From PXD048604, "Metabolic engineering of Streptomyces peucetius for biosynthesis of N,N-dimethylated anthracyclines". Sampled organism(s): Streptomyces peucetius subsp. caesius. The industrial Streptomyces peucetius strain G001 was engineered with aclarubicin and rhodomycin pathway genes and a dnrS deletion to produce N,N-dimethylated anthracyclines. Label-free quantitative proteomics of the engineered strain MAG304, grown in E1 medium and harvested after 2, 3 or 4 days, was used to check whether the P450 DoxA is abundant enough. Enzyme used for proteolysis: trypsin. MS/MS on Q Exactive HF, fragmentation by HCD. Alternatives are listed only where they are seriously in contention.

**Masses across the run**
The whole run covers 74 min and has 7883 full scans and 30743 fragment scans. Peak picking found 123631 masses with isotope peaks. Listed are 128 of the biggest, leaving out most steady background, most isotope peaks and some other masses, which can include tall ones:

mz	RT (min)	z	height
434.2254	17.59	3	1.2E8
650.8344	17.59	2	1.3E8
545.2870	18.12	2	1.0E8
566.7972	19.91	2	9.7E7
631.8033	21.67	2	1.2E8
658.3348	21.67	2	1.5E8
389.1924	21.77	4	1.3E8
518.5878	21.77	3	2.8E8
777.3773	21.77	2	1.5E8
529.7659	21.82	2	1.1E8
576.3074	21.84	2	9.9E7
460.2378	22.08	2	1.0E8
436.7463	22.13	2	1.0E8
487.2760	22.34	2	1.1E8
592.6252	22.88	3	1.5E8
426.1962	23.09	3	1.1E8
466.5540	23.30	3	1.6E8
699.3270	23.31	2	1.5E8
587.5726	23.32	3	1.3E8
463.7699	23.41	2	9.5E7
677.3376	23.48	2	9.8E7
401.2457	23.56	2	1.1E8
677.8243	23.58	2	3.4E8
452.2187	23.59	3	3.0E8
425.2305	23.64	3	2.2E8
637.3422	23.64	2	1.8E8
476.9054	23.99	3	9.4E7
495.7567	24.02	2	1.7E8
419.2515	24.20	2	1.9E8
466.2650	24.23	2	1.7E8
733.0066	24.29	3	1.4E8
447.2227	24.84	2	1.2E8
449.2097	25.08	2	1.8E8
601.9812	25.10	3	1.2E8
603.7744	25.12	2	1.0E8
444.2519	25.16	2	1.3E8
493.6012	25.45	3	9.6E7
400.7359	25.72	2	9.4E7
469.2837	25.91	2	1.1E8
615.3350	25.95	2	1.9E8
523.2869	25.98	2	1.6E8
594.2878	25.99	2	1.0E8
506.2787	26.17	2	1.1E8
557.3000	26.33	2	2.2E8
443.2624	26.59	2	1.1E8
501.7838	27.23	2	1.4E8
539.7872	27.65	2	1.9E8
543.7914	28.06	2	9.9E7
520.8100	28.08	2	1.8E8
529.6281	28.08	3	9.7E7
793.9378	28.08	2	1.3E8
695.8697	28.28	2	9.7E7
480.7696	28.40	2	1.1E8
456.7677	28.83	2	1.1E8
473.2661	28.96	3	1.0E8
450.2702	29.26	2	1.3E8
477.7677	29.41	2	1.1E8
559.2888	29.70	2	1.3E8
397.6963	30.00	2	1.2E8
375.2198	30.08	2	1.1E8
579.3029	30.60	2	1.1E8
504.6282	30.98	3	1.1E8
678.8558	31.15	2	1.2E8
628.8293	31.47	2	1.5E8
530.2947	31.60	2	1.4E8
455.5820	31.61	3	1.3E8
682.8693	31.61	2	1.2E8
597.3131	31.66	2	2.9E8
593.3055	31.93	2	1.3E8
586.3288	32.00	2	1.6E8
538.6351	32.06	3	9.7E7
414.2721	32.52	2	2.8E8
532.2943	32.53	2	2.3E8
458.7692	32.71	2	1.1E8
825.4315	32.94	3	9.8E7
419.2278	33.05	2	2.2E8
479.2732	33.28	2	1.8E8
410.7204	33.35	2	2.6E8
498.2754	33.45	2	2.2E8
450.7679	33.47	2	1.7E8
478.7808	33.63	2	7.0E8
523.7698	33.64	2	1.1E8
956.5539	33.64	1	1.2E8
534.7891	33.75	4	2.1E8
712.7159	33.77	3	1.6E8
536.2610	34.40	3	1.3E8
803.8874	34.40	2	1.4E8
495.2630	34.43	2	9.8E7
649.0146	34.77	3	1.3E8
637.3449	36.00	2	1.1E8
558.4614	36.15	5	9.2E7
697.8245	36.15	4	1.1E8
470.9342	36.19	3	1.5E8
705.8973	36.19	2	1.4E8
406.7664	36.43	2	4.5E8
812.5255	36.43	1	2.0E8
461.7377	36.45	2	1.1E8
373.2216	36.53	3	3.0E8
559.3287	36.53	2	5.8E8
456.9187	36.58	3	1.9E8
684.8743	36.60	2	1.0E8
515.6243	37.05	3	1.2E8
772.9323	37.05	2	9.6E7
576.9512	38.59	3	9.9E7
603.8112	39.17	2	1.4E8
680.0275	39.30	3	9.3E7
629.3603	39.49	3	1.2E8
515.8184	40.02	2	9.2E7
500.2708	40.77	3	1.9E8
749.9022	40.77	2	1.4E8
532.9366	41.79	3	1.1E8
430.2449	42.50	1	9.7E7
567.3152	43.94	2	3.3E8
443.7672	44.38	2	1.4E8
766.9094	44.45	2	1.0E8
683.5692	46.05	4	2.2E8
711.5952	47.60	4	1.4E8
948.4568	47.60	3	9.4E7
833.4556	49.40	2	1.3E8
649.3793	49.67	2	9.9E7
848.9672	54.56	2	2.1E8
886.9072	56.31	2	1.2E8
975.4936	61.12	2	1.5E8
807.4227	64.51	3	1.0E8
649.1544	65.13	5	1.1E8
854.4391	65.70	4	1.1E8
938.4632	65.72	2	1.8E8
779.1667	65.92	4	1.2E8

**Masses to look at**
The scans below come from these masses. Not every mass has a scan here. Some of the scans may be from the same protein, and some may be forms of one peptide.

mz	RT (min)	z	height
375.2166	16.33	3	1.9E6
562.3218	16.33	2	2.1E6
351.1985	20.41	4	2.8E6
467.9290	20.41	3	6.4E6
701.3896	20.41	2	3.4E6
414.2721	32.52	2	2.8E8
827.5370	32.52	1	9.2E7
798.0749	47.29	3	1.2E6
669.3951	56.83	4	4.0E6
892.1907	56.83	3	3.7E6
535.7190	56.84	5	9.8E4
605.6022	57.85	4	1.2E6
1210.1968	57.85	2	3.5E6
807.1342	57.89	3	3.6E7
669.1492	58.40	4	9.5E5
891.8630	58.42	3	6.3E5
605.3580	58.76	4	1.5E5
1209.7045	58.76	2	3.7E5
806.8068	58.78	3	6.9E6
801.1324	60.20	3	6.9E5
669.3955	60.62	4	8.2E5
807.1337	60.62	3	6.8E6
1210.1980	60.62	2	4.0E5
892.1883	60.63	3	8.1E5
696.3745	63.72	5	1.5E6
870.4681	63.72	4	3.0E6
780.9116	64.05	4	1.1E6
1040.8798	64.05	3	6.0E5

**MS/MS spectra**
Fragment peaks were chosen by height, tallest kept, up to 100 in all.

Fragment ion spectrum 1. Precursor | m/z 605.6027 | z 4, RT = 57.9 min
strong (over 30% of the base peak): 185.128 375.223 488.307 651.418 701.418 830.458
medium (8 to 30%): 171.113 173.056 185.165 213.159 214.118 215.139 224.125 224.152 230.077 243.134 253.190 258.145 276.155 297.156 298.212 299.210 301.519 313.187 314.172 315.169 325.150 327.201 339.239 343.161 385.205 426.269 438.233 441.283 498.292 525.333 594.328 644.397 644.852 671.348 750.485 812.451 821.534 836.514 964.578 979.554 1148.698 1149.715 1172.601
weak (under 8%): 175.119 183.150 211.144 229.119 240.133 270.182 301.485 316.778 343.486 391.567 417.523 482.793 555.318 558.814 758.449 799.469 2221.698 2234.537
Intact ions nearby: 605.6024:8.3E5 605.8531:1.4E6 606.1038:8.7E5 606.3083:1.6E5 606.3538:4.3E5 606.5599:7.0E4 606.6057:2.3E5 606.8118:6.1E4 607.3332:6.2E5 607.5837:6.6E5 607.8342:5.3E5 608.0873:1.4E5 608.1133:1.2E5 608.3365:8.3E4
Marked peaks:
701.42,y7
375.22,y3
830.46,y8
185.13,b2
488.31,y4
651.42,int PLKQIA
276.16,y2
964.58,b9
230.08,int N(deam)GG
258.15,y2-18
243.13,int LE
314.17,int ALE
1148.70,b11
644.40,y6
214.12,int GGV
173.06,int N(deam)G
215.14,int LE-28
339.24,int PLK
327.20,int GGVI
812.45,y8-18
213.16,int VI
343.16,int AVN(deam)G
385.21,int ALEA
185.17,int VI-28
298.21,b3
498.29,b5
171.11,int AV
1172.60,y12
836.51,b8
313.19,int QIA
441.28,int KQIA
229.12,int VE
482.79,b9^2
270.18,int GVI
211.14,int PL
183.15,int PL-28
Candidates, best first: {"LALEAPLKQIAVN(deam)GGLEGGVIVEK": 0.90}
From: Chaperonin GroEL (groL, A0ABY6I7C9)

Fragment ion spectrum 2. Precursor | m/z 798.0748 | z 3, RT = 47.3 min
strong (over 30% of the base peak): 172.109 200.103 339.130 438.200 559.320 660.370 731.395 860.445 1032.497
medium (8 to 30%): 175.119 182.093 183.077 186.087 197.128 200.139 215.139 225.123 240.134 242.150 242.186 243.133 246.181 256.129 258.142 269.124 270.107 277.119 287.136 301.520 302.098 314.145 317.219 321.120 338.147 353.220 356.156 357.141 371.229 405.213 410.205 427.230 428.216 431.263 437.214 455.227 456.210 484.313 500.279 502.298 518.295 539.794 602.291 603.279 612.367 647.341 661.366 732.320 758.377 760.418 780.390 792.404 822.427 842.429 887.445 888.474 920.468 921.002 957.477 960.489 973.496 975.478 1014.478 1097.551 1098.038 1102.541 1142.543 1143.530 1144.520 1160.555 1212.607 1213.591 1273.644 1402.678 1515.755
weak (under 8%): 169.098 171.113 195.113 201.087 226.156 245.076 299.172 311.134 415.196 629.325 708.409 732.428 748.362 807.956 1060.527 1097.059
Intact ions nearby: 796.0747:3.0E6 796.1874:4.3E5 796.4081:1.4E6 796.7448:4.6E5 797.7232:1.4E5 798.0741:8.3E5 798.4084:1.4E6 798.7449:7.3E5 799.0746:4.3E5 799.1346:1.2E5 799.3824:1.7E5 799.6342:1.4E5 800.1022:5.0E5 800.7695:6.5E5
Marked peaks:
1032.50,y11
660.37,y7
559.32,y6
172.11,a2
860.45,y9
200.10,b2
731.40,y8
1273.64,y13
182.09,b2-18
1160.56,y12
1143.53,y12-17
431.26,y4
183.08,b2-17
1102.54,b10-17
975.48,y10
456.21,b5-17
792.40,precursor-17^3
455.23,b5-18
1402.68,y14
270.11,b3-17
603.28,b6-17
243.13,int LE
240.13,int EK-18
1515.76,y15
242.15,int LQ
371.23,int EKL
317.22,y3
1097.55,y21^2 iso1
277.12,int FE
518.30,int FEKL
215.14,int LE-28
287.14,b3
502.30,y5
842.43,y9-18
246.18,y2
960.49,y18^2
269.12,b3-18
732.32,b7-17
1014.48,y11-18
602.29,b6-18
356.16,b4-18
484.31,int KLEL
357.14,b4-17
973.50,b9-17
186.09,int QG
314.15,int GANA
758.38,y15^2
242.19,int KL
1142.54,y12-18
428.22,int ELQG
405.21,int FEK
225.12,int LE-18
822.43,y16^2
258.14,int EK
957.48,y10-18
353.22,int EKL-18
302.10,int GDE
201.09,int EA
245.08,int DE
1097.06,y21^2
299.17,int LQG
171.11,int AV
Candidates, best first: {"QASSVFEKLELQGDEATGANAVK": 0.99}
From: Chaperonin GroEL (groL, A0ABY6I7C9)

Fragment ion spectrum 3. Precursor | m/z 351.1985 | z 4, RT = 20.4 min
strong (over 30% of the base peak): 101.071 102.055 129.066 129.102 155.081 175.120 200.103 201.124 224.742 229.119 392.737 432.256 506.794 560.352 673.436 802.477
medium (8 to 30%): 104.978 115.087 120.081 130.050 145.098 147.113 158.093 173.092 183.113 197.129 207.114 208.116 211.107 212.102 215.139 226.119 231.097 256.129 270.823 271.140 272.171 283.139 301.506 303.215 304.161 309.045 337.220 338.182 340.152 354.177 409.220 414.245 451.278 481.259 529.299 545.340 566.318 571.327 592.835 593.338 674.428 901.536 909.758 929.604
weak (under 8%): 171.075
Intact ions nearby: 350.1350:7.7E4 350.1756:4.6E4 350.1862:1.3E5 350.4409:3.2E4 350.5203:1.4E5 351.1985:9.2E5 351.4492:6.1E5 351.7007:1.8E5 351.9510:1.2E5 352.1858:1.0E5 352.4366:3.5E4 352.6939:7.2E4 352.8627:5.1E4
Marked peaks:
129.10,y1-18
129.07,b2
200.10,b3
432.26,y3
560.35,y4
155.08,int AT-18
102.06,Imm-E
201.12,int EV-28
392.74,y6-18^2
101.07,a2
673.44,y5
506.79,y8-18^2
802.48,y6
229.12,int EV
303.22,y2
451.28,y7^2
337.22,y5^2
566.32,y9^2
354.18,b5-18
208.12,y3-17^2
231.10,int TE
173.09,int AT
147.11,y1
145.10,int AT-28
271.14,b4
593.34,y10-18^2 iso1
211.11,int EV-18
592.84,y10-18^2
414.25,y3-18
Candidates, best first: {"AGAATEVELKERK": 0.99}
From: Chaperonin GroEL (groL, A0ABY6I7C9)

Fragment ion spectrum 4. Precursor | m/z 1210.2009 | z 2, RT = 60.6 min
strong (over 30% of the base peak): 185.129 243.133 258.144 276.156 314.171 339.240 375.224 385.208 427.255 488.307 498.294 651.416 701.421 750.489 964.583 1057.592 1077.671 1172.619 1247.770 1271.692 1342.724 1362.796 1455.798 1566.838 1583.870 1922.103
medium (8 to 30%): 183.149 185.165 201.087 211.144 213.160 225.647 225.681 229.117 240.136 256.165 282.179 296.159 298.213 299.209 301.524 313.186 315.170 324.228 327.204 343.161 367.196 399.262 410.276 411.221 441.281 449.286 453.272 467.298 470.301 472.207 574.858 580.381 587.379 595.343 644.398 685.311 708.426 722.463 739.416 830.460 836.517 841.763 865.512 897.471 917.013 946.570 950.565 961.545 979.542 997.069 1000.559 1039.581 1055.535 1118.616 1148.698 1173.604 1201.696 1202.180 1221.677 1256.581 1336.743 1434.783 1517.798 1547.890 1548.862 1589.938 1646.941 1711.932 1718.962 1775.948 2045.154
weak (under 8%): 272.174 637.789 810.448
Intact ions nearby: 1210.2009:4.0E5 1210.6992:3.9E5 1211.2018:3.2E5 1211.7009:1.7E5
The same neutral mass as scan 1, at another charge, but 3 min later. Shared peaks include that scan's b11, y2, y3, y4, y6, y7, y8 and y12.
Marked peaks:
1057.59,y11
1342.72,y14
375.22,y3
339.24,int PLK
488.31,y4
314.17,int ALE
1172.62,y12
1922.10,y19
701.42,y7
385.21,int ALEA
185.13,b2
964.58,b9
1271.69,y13
1362.80,b13
276.16,y2
258.14,y2-18
1455.80,y15
1077.67,b10
1583.87,y16
498.29,b5
427.26,b4
1566.84,y16-17
243.13,int LE
1247.77,b12
651.42,int PLKQIA
1711.93,y17
580.38,int PLKQI
211.14,int PL
961.55,y19^2
298.21,b3
1718.96,b17
1148.70,b11
183.15,int PL-28
830.46,y8
470.30,y4-18
595.34,b6
327.20,int GGVI
708.43,b7
410.28,int APLK
399.26,a4
467.30,int PLKQ
2045.15,b21
946.57,b9-18
836.52,b8
1000.56,y10
1589.94,b16
185.17,int VI-28
587.38,y5
411.22,int LEAP
1201.70,precursor-17^2
917.01,b19^2
343.16,int AVN(deam)G
213.16,int VI
296.16,int ALE-18
644.40,y6
1039.58,y11-18
997.07,y20^2
282.18,int APL
441.28,int KQIA
313.19,int QIA
229.12,int VE
201.09,int EA
Candidates, best first: {"LALEAPLKQIAVN(deam)GGLEGGVIVEK": 0.99}
From: Chaperonin GroEL (groL, A0ABY6I7C9)

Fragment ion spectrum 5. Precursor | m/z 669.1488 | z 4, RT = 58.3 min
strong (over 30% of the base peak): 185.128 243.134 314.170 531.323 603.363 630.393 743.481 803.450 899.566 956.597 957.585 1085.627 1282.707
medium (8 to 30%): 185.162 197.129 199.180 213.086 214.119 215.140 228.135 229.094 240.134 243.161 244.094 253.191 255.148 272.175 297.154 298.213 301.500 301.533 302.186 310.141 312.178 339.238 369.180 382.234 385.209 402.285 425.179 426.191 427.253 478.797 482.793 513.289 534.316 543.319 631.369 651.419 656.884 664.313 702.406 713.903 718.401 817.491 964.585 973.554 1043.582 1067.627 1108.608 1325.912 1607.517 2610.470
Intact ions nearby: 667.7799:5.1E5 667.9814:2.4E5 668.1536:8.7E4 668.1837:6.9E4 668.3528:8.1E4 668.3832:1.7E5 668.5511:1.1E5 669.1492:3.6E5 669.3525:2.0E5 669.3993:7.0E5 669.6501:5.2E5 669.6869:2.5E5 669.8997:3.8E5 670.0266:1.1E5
Relative to scan 4, the neutral mass is about 254.18 Da heavier. Shared peaks include that scan's b2, b3, b4 and b9.
Marked peaks:
956.60,y9
185.13,b2
1085.63,y10
743.48,y6
630.39,y5
243.13,int LE
314.17,int ALE
531.32,y4
899.57,y8
651.42,int PLKQIA
229.09,int NGG
964.59,b9
402.29,y3
339.24,int PLK
215.14,int LE-28
713.90,y14^2
385.21,int ALEA
656.88,y13^2
298.21,b3
534.32,y10-18^2
478.80,y9^2
543.32,y10^2
1067.63,y10-18
214.12,int VN
244.09,int EGG
228.14,int GGL
427.25,b4
482.79,b9^2
Candidates, best first: {"LALEAPLKQIAVNGGLEGGVIVEKVR": 0.99}
From: Chaperonin GroEL (groL, A0ABY6I7C9)

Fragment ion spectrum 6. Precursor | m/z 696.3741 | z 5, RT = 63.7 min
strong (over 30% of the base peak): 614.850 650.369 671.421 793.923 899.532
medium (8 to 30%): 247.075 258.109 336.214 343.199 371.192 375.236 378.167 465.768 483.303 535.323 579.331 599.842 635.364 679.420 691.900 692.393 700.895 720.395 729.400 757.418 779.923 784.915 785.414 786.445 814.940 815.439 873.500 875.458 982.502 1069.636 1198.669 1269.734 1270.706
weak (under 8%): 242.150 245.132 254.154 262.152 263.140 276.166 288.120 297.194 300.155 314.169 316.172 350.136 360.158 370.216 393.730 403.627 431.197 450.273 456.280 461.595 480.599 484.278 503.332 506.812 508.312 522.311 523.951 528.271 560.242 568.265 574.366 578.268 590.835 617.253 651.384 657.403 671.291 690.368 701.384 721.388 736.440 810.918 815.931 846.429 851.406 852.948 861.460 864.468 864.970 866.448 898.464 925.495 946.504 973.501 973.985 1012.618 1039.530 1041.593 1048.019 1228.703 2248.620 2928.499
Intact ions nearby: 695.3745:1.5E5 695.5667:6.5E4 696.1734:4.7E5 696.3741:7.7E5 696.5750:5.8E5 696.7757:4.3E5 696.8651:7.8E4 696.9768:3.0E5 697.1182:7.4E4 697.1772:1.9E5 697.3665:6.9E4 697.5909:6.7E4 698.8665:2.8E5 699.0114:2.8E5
Marked peaks:
671.42,y6
793.92,b16^2
899.53,y8
614.85,b12^2
650.37,b13^2
635.36,y12^2
786.45,y7
982.50,b19^2
1069.64,y10
691.90,y13^2
875.46,b17^2
579.33,b11^2
535.32,y10^2
815.44,y15^2 iso1
729.40,b15^2
258.11,int AEG
336.21,y6^2
814.94,y15^2
247.08,int DM
599.84,y11^2
1269.73,y12
483.30,b4
378.17,int YVD
700.90,b14^2
757.42,y14^2
873.50,b8
1198.67,y11
785.41,b16-17^2
375.24,y3
371.19,int IAEG
679.42,b6
784.92,b16-18^2
720.40,b15-18^2
465.77,b9^2
360.16,int DMI
736.44,b7
864.97,y16^2 iso1
590.84,y11-18^2
450.27,y8^2
522.31,b10^2
1012.62,y9
503.33,y4
393.73,y7^2
866.45,b17-18^2
263.14,int YV
300.16,int EGI
297.19,int PAK
431.20,int DMIA
350.14,int GEY
370.22,b3
973.50,b19-18^2
1228.70,b12
864.47,y16^2
245.13,int MI
288.12,int TGE
276.17,y2
506.81,y9^2
1048.02,b20^2
574.37,y5
314.17,int IAE
973.99,b19-17^2
316.17,int MIA
Candidates, best first: {"VRNLPVGHGLNAATGEYVDMIAEGIIDPAKVTR with an M+1 precursor": 0.99}
From: Chaperonin GroEL (groL, A0ABY6I7C9)

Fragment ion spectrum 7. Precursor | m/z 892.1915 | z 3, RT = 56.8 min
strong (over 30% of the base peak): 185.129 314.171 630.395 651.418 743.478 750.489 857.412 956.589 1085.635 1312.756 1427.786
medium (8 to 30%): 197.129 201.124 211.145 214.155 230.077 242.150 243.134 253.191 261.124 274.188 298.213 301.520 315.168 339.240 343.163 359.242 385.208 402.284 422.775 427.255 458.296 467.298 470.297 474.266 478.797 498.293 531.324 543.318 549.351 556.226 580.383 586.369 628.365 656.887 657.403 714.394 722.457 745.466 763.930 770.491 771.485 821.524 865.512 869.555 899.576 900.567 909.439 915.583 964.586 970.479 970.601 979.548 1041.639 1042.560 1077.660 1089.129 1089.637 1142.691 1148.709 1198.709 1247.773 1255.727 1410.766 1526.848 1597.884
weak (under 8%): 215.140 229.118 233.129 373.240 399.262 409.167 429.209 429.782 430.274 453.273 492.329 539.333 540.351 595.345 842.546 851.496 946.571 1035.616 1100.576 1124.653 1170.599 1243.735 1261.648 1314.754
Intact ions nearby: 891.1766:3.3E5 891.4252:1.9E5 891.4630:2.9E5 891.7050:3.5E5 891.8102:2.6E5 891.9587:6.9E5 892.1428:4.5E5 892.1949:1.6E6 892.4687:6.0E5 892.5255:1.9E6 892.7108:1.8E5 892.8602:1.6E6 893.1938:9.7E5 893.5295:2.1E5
Compared with scan 5, the neutral mass is about 0.99 Da heavier. Shared peaks include scan 5's y5, y6, y8, y9, y9^2, y10, y10^2 and y13^2. Moved by the same mass, divided by the ion's charge: that scan's y14^2 to 714.39.
Marked peaks:
956.59,y9
1427.79,y14
1085.64,y10
185.13,b2
743.48,y6
1312.76,y13
314.17,int ALE
630.40,y5
651.42,int PLKQIA
964.59,b9
243.13,int LE
385.21,int ALEA
339.24,int PLK
899.58,y8
714.39,y14^2
1526.85,y15
1148.71,b11
402.28,y3
531.32,y4
298.21,b3
1247.77,b12
656.89,y13^2
427.26,b4
230.08,int N(deam)GG
1089.64,y21^2 iso1
274.19,y2
478.80,y9^2
580.38,int PLKQI
763.93,y15^2
1597.88,y16
1255.73,y12
1077.66,b10
543.32,y10^2
467.30,int PLKQ
1198.71,y11
498.29,b5
1089.13,y21^2
201.12,int VE-28
470.30,a5
214.16,int QI-28
242.15,int QI
1410.77,y14-17
211.15,int PL
628.37,y12^2
343.16,int AVN(deam)G
842.55,y7
1124.65,y22^2
229.12,int VE
595.35,b6
399.26,a4
539.33,b10^2
946.57,b9-18
215.14,int LE-28
Candidates, best first: {"LALEAPLKQIAVN(deam)GGLEGGVIVEKVR": 0.99}
From: Chaperonin GroEL (groL, A0ABY6I7C9)

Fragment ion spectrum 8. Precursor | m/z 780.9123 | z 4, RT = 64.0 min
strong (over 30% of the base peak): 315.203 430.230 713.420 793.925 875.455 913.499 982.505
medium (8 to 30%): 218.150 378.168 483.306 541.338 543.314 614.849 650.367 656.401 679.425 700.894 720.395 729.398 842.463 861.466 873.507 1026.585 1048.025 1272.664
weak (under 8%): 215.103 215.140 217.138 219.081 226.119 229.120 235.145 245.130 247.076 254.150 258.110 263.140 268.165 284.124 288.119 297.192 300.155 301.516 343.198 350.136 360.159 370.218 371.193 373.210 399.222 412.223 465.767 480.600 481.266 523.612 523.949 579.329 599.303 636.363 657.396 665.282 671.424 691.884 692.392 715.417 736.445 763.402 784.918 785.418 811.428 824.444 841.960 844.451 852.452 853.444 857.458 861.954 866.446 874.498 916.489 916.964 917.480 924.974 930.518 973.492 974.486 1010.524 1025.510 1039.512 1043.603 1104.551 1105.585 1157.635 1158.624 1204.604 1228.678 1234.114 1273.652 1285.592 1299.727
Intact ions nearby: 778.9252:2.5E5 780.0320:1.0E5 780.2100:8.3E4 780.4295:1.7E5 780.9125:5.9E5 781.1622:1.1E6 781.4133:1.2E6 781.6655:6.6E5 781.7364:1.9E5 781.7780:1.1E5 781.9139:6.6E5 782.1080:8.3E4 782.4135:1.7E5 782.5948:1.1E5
Marked peaks:
315.20,y3
793.93,b16^2
982.51,b19^2
913.50,y9
713.42,y7
430.23,y4
875.46,b17^2
842.46,y8
543.31,y5
650.37,b13^2
614.85,b12^2
378.17,int YVD
700.89,b14^2
1026.59,y10
483.31,b4
1048.03,b20^2
729.40,b15^2
873.51,b8
656.40,y6
679.43,b6
1272.66,y12
218.15,y2
720.40,b15-18^2
785.42,b16-17^2
973.49,b19-18^2
579.33,b11^2
691.88,b14-18^2
1299.73,b13
258.11,int AEG
235.15,int YV-28
371.19,int IAEG
465.77,b9^2
215.10,int VD
263.14,int YV
1043.60,b10
288.12,int TGE
736.45,b7
297.19,y3-18
784.92,b16-18^2
247.08,int DM
219.08,int DM-28
217.14,int MI-28
866.45,b17-18^2
824.44,y8-18
350.14,int GEY
370.22,b3
284.12,int DPA
1228.68,b12
300.16,int EGI
229.12,int ID
412.22,y4-18
360.16,int DMI
399.22,int GIID
930.52,b9
245.13,int MI
1039.51,y20^2
254.15,int PVG
1204.60,b23^2
Candidates, best first: {"VRNLPVGHGLNAATGEYVDMIAEGIIDPAK": 0.99}
From: Chaperonin GroEL (groL, A0ABY6I7C9)

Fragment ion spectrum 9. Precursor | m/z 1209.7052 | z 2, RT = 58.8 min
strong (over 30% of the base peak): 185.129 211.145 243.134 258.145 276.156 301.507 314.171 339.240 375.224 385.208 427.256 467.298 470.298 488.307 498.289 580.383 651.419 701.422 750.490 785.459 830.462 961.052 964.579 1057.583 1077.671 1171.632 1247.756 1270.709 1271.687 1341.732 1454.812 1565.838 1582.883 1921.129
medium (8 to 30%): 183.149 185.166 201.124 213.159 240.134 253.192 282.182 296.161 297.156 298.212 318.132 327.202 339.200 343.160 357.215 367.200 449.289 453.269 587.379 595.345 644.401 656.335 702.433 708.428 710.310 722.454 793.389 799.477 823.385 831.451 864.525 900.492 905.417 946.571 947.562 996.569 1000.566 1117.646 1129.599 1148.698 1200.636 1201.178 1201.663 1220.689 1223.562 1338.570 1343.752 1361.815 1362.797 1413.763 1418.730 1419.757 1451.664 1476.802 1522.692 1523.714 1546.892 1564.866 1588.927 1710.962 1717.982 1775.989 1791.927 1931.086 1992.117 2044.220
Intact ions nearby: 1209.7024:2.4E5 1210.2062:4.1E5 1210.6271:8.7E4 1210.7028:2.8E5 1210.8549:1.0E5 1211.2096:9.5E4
Relative to scan 1, this peptide measures about 0.99 Da lighter. The peaks in common include that scan's b9, b11, y2, y3, y4, y6, y7 and y8. Shifted by that mass: scan 1's y12 to 1171.63.
Marked peaks:
339.24,int PLK
488.31,y4
375.22,y3
1341.73,y14
1171.63,y12
701.42,y7
1921.13,y19
314.17,int ALE
385.21,int ALEA
651.42,int PLKQIA
185.13,b2
1582.88,y16
258.15,y2-18
964.58,b9
276.16,y2
1077.67,b10
211.15,int PL
1057.58,y11
1247.76,b12
1270.71,y13
1454.81,y15
1565.84,y16-17
830.46,y8
961.05,y19^2
498.29,b5
427.26,b4
470.30,y4-18
243.13,int LE
467.30,int PLKQ
580.38,int PLKQI
1710.96,y17
183.15,int PL-28
946.57,b9-18
1148.70,b11
708.43,b7
1717.98,b17
298.21,b3
1000.57,y10
595.35,b6
1361.82,b13
996.57,y20^2
644.40,y6
282.18,int APL
947.56,b9-17
327.20,int GGVI
1931.09,b20
357.22,y3-18
296.16,int ALE-18
213.16,int VI
185.17,int VI-28
343.16,int EGGV
1201.18,precursor-17^2
587.38,y5
1564.87,y16-18
2044.22,b21
1117.65,y22^2
1588.93,b16
1992.12,y20
Candidates, best first: {"LALEAPLKQIAVNGGLEGGVIVEK": 0.99}
From: Chaperonin GroEL (groL, A0ABY6I7C9)

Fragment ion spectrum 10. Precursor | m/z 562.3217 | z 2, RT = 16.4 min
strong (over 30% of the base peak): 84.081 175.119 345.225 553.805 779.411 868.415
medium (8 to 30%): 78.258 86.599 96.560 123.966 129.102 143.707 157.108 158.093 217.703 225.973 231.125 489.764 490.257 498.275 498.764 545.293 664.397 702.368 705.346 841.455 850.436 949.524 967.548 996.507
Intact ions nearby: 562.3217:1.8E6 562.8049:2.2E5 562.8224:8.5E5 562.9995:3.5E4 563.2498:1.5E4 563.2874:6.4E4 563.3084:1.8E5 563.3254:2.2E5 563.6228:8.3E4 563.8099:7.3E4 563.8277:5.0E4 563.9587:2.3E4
Marked peaks:
345.23,y3
175.12,y1
84.08,Imm-K-17
779.41,b6
553.81,precursor-17^2
498.28,y8^2
949.52,b8
489.76,y8-17^2
664.40,b5
841.46,y7-17
702.37,y6
157.11,y1-18
850.44,b7
158.09,y1-17
Candidates, best first: {"KHRIEDAVR": 0.99}
From: Chaperonin GroEL (groL, A0ABY6I7C9)

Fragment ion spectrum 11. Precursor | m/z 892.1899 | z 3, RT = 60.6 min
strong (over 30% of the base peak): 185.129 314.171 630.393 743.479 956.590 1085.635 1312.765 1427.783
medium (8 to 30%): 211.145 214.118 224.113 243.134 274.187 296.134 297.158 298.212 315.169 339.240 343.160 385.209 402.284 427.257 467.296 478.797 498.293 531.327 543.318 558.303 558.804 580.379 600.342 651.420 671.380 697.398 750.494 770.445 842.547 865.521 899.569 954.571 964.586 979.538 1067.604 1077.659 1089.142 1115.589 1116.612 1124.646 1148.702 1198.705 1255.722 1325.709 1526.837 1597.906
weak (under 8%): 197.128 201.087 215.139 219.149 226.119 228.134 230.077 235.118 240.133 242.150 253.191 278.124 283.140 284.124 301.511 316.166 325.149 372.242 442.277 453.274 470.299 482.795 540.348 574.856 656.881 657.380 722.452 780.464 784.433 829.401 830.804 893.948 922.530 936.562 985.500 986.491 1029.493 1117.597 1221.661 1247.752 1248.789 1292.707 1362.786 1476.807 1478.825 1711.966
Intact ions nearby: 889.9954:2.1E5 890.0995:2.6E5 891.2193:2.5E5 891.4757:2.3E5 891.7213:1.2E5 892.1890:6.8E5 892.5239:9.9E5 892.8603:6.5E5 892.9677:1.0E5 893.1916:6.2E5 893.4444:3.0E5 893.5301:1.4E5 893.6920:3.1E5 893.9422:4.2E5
Same precursor as scan 7, but 4 min later. Shared peaks include that scan's y12, y13, y13^2, y14, y15, y16, y21^2 and y22^2.
Marked peaks:
956.59,y9
1085.64,y10
743.48,y6
185.13,b2
630.39,y5
1427.78,y14
314.17,int ALE
1312.77,y13
385.21,int ALEA
651.42,int PLKQIA
899.57,y8
964.59,b9
531.33,y4
243.13,int LE
402.28,y3
1148.70,b11
1089.14,y21^2
498.29,b5
211.15,int PL
298.21,b3
478.80,y9^2
427.26,b4
339.24,int PLK
1526.84,y15
1597.91,y16
214.12,int GGV
842.55,y7
580.38,int PLKQI
343.16,int AVN(deam)G
1077.66,b10
1255.72,y12
1124.65,y22^2
543.32,y10^2
1198.71,y11
274.19,y2
1067.60,y10-18
467.30,int PLKQ
657.38,y13^2 iso1
215.14,int LE-28
656.88,y13^2
482.80,b9^2
230.08,int N(deam)GG
470.30,a5
1247.75,b12
201.09,int EA
1362.79,b13
228.13,int GGL
242.15,int QI
574.86,b11^2
372.24,y6^2
Candidates, best first: {"LALEAPLKQIAVN(deam)GGLEGGVIVEKVR": 0.99}
From: Chaperonin GroEL (groL, A0ABY6I7C9)

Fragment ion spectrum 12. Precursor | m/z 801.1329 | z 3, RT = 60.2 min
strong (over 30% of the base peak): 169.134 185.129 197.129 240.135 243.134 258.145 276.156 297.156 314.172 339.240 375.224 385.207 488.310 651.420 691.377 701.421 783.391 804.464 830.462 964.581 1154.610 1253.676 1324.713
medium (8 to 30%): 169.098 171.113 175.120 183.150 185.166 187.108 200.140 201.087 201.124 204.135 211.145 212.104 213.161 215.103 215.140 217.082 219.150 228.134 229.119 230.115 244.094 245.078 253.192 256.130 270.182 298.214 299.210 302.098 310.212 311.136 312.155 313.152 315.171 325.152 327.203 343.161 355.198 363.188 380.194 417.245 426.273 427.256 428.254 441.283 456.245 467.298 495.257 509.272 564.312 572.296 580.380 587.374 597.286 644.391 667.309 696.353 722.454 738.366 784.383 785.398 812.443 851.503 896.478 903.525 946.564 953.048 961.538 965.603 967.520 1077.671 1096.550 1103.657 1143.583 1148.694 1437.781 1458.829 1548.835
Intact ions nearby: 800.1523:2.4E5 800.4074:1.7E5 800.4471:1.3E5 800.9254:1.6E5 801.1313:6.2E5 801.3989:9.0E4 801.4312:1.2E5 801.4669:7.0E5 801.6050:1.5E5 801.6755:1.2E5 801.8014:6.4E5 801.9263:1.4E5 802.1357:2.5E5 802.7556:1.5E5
Relative to scan 9, the neutral mass is about 17.02 Da lighter. Recurring here: scan 9's b11, y2, y3, y4, y5, y6, y7 and y8. Shifted by that mass: scan 9's y12 to 1154.61, y13 to 1253.68, y14 to 1324.71, y15 to 1437.78.
Marked peaks:
830.46,y8
185.13,b2
701.42,y7
375.22,y3
651.42,int PLKQIA
1253.68,y13
964.58,b9
339.24,int PLK
314.17,int ALE
488.31,y4
1154.61,y12
258.15,y2-18
1324.71,y14
385.21,int ALEA
276.16,y2
343.16,int EGGV
644.39,y6
325.15,int AVN(-nh3)G
327.20,int GGVI
270.18,int GVI
298.21,b3
580.38,int PLKQI
946.56,b9-18
812.44,y8-18
467.30,int PLKQ
1458.83,b15
1148.69,b11
311.14,int VN(-nh3)GG
1548.84,y16-17
1437.78,y15
427.26,b4
587.37,y5
244.09,int EGG
441.28,int KQIA
228.13,int GGL
1077.67,b10
Candidates, best first: {"LALEAPLKQIAVN(-nh3)GGLEGGVIVEK": 0.70}
From: Chaperonin GroEL (groL, A0ABY6I7C9), if the peptide is right

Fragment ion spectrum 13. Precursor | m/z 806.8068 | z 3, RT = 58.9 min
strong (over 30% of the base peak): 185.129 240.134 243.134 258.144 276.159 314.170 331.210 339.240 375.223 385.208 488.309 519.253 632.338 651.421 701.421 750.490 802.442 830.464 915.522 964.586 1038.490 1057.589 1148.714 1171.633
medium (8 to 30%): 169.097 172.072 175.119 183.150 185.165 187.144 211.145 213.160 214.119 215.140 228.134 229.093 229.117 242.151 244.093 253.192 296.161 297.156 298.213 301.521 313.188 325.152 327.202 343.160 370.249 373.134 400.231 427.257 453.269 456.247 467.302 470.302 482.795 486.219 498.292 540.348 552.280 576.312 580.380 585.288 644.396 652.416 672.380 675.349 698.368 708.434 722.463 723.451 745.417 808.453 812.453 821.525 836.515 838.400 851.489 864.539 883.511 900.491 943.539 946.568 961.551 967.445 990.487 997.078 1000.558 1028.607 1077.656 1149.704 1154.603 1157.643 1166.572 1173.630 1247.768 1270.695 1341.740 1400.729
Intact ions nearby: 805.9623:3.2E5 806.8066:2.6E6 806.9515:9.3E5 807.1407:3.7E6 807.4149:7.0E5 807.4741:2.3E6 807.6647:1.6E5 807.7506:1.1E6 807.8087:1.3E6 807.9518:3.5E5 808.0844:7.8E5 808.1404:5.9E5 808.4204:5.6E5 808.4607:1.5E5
The same neutral mass as scan 9, in a different charge state and at about the same time. The peaks in common include that scan's y6, y7, y8, y10, y11, y12, y13 and y14.
Marked peaks:
185.13,b2
701.42,y7
830.46,y8
651.42,int PLKQIA
1057.59,y11
1171.63,y12
964.59,b9
375.22,y3
488.31,y4
314.17,int ALE
385.21,int ALEA
339.24,int PLK
1148.71,b11
276.16,y2
258.14,y2-18
327.20,int GGVI
580.38,int PLKQI
298.21,b3
943.54,y9
229.09,int NGG
1000.56,y10
427.26,b4
1270.70,y13
644.40,y6
214.12,int GGV
244.09,int EGG
1154.60,y12-17
1077.66,b10
498.29,b5
812.45,y8-18
470.30,y4-18
836.52,b8
343.16,int EGGV
1247.77,b12
482.80,b9^2
946.57,b9-18
1341.74,y14
708.43,b7
296.16,int ALE-18
228.13,int GGL
313.19,int QIA
Candidates, best first: {"LALEAPLKQIAVNGGLEGGVIVEK": 0.99}
From: Chaperonin GroEL (groL, A0ABY6I7C9)

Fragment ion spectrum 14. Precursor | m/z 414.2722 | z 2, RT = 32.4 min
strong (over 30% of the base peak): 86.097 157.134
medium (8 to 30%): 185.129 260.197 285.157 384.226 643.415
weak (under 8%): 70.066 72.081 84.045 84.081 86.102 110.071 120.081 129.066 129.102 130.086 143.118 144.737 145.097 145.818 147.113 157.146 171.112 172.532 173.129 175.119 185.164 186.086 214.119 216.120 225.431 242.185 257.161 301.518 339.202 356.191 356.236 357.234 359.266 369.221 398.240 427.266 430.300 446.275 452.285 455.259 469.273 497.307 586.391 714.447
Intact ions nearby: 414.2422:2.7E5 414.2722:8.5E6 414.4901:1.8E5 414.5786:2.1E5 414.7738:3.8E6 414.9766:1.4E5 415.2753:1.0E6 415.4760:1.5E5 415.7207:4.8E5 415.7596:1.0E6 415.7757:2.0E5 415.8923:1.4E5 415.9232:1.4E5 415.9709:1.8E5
Marked peaks:
86.10,Imm-L/I
157.13,a2
185.13,b2
285.16,int AGGV
643.42,y7
260.20,y2
72.08,Imm-V
147.11,y1
129.10,y1-18
714.45,y8
359.27,y3
430.30,y4
214.12,int GGV
398.24,b5
586.39,y6
84.08,Imm-K-17
242.19,y2-18
130.09,y1-17
143.12,int VA-28
171.11,int VA
186.09,int AGG
129.07,int AG
469.27,b6
Candidates, best first: {"LAGGVAVIK": 0.99}
From: Chaperonin GroEL (groL, A0ABY6I7C9)

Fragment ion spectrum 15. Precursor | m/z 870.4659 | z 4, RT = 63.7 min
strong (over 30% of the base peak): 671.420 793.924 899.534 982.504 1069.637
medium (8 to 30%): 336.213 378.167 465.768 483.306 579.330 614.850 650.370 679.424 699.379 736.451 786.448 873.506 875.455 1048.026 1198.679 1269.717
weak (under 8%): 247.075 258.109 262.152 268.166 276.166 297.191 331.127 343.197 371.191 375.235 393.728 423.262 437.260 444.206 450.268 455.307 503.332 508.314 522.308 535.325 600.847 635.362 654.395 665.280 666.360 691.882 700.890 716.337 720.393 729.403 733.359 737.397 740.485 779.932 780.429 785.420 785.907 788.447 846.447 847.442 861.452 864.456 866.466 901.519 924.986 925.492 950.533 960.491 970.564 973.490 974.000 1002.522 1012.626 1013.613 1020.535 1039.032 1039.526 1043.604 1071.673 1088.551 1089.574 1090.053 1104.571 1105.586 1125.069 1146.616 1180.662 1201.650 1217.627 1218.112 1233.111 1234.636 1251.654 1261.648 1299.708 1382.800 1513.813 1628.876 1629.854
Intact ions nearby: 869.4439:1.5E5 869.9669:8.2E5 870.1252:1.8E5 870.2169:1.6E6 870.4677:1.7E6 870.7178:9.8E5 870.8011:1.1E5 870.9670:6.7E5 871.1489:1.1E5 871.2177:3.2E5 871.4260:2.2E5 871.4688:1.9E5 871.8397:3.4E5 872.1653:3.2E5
Marked peaks:
671.42,y6
982.50,b19^2
793.92,b16^2
899.53,y8
1069.64,y10
1269.72,y12
786.45,y7
875.46,b17^2
1198.68,y11
614.85,b12^2
336.21,y6^2
579.33,b11^2
465.77,b9^2
1048.03,b20^2
483.31,b4
650.37,b13^2
736.45,b7
873.51,b8
679.42,b6
378.17,int YVD
1012.63,y9
700.89,b14^2
974.00,b19-17^2
1382.80,y13
437.26,b8^2
729.40,b15^2
1039.53,b20-17^2
375.24,y3
635.36,y12^2
925.49,b18^2 iso1
1628.88,y15
1089.57,y20^2
1104.57,b21^2
276.17,y2
973.49,b19-18^2
535.33,y10^2
503.33,y4
691.88,b14-18^2
1039.03,y19^2
924.99,b18^2
258.11,int AEG
1043.60,b10
522.31,b10^2
450.27,y8^2
654.40,y6-17
1217.63,y23^2
297.19,int PAK
1180.66,y11-18
1125.07,y21^2
1233.11,b24^2
247.08,int DM
393.73,y7^2
455.31,a4
785.42,b16-17^2
371.19,int IAEG
720.39,b15-18^2
Candidates, best first: {"VRNLPVGHGLNAATGEYVDMIAEGIIDPAKVTR with an M+2 precursor": 0.99}
From: Chaperonin GroEL (groL, A0ABY6I7C9)

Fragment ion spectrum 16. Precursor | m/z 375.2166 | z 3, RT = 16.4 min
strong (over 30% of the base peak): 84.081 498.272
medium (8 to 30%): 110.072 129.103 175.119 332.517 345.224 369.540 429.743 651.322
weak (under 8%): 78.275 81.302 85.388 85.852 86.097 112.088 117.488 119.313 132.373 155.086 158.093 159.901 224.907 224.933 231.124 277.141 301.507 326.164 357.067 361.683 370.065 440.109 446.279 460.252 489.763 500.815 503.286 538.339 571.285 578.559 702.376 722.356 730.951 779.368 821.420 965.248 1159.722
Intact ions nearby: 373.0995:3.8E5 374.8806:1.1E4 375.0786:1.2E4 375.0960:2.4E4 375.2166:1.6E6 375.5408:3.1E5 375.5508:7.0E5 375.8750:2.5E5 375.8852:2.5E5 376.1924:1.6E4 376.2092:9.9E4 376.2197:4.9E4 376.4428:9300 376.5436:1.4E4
The same neutral mass as scan 10, in a different charge state and at about the same time. The peaks in common include that scan's y1, y3, y6 and y8^2.
Marked peaks:
84.08,Imm-K-17
498.27,y8^2
175.12,y1
345.22,y3
429.74,y7^2
110.07,Imm-H
332.52,y8^3
369.54,precursor-17^3
702.38,y6
460.25,y4
571.29,y5-18
112.09,Imm-R-17
489.76,y8-17^2
86.10,Imm-L/I
158.09,y1-17
Candidates, best first: {"KHRIEDAVR": 0.99}
From: Chaperonin GroEL (groL, A0ABY6I7C9)

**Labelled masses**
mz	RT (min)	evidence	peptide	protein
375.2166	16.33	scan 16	KHRIEDAVR	groL
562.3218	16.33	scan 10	KHRIEDAVR	groL
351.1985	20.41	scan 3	AGAATEVELKERK	groL
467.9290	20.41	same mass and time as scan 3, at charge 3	AGAATEVELKERK	groL
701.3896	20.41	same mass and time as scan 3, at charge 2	AGAATEVELKERK	groL
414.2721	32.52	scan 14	LAGGVAVIK	groL
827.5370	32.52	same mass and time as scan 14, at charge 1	LAGGVAVIK	groL
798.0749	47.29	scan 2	QASSVFEKLELQGDEATGANAVK	groL
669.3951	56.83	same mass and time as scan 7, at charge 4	LALEAPLKQIAVN(deam)GGLEGGVIVEKVR	groL
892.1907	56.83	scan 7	LALEAPLKQIAVN(deam)GGLEGGVIVEKVR	groL
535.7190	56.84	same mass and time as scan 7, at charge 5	LALEAPLKQIAVN(deam)GGLEGGVIVEKVR	groL
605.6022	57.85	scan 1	LALEAPLKQIAVN(deam)GGLEGGVIVEK	groL
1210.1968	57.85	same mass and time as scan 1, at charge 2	LALEAPLKQIAVN(deam)GGLEGGVIVEK	groL
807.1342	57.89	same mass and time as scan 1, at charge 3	LALEAPLKQIAVN(deam)GGLEGGVIVEK	groL
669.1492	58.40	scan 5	LALEAPLKQIAVNGGLEGGVIVEKVR	groL
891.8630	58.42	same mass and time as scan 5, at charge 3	LALEAPLKQIAVNGGLEGGVIVEKVR	groL
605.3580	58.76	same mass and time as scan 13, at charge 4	LALEAPLKQIAVNGGLEGGVIVEK	groL
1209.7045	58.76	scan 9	LALEAPLKQIAVNGGLEGGVIVEK	groL
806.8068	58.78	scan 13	LALEAPLKQIAVNGGLEGGVIVEK	groL
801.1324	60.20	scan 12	LALEAPLKQIAVN(-nh3)GGLEGGVIVEK (uncertain)	groL, if the peptide is right
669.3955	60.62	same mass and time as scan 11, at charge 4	LALEAPLKQIAVN(deam)GGLEGGVIVEKVR	groL
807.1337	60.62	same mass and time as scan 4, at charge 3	LALEAPLKQIAVN(deam)GGLEGGVIVEK	groL
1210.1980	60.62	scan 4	LALEAPLKQIAVN(deam)GGLEGGVIVEK	groL
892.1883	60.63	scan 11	LALEAPLKQIAVN(deam)GGLEGGVIVEKVR	groL
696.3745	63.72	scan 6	VRNLPVGHGLNAATGEYVDMIAEGIIDPAKVTR with an M+1 precursor	groL
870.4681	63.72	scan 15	VRNLPVGHGLNAATGEYVDMIAEGIIDPAKVTR with an M+2 precursor	groL
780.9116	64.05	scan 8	VRNLPVGHGLNAATGEYVDMIAEGIIDPAK	groL
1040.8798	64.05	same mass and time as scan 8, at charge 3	VRNLPVGHGLNAATGEYVDMIAEGIIDPAK	groL

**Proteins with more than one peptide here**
- Scans 1, 2, 3, 4, 5, 6, 7, 8, 9, 10, 11, 13, 14, 15 and 16: 8 peptides of Chaperonin GroEL (groL, A0ABY6I7C9). These scans cover residues 370-399 and 419-498 of its 540 residues. Scan 12 may belong here too.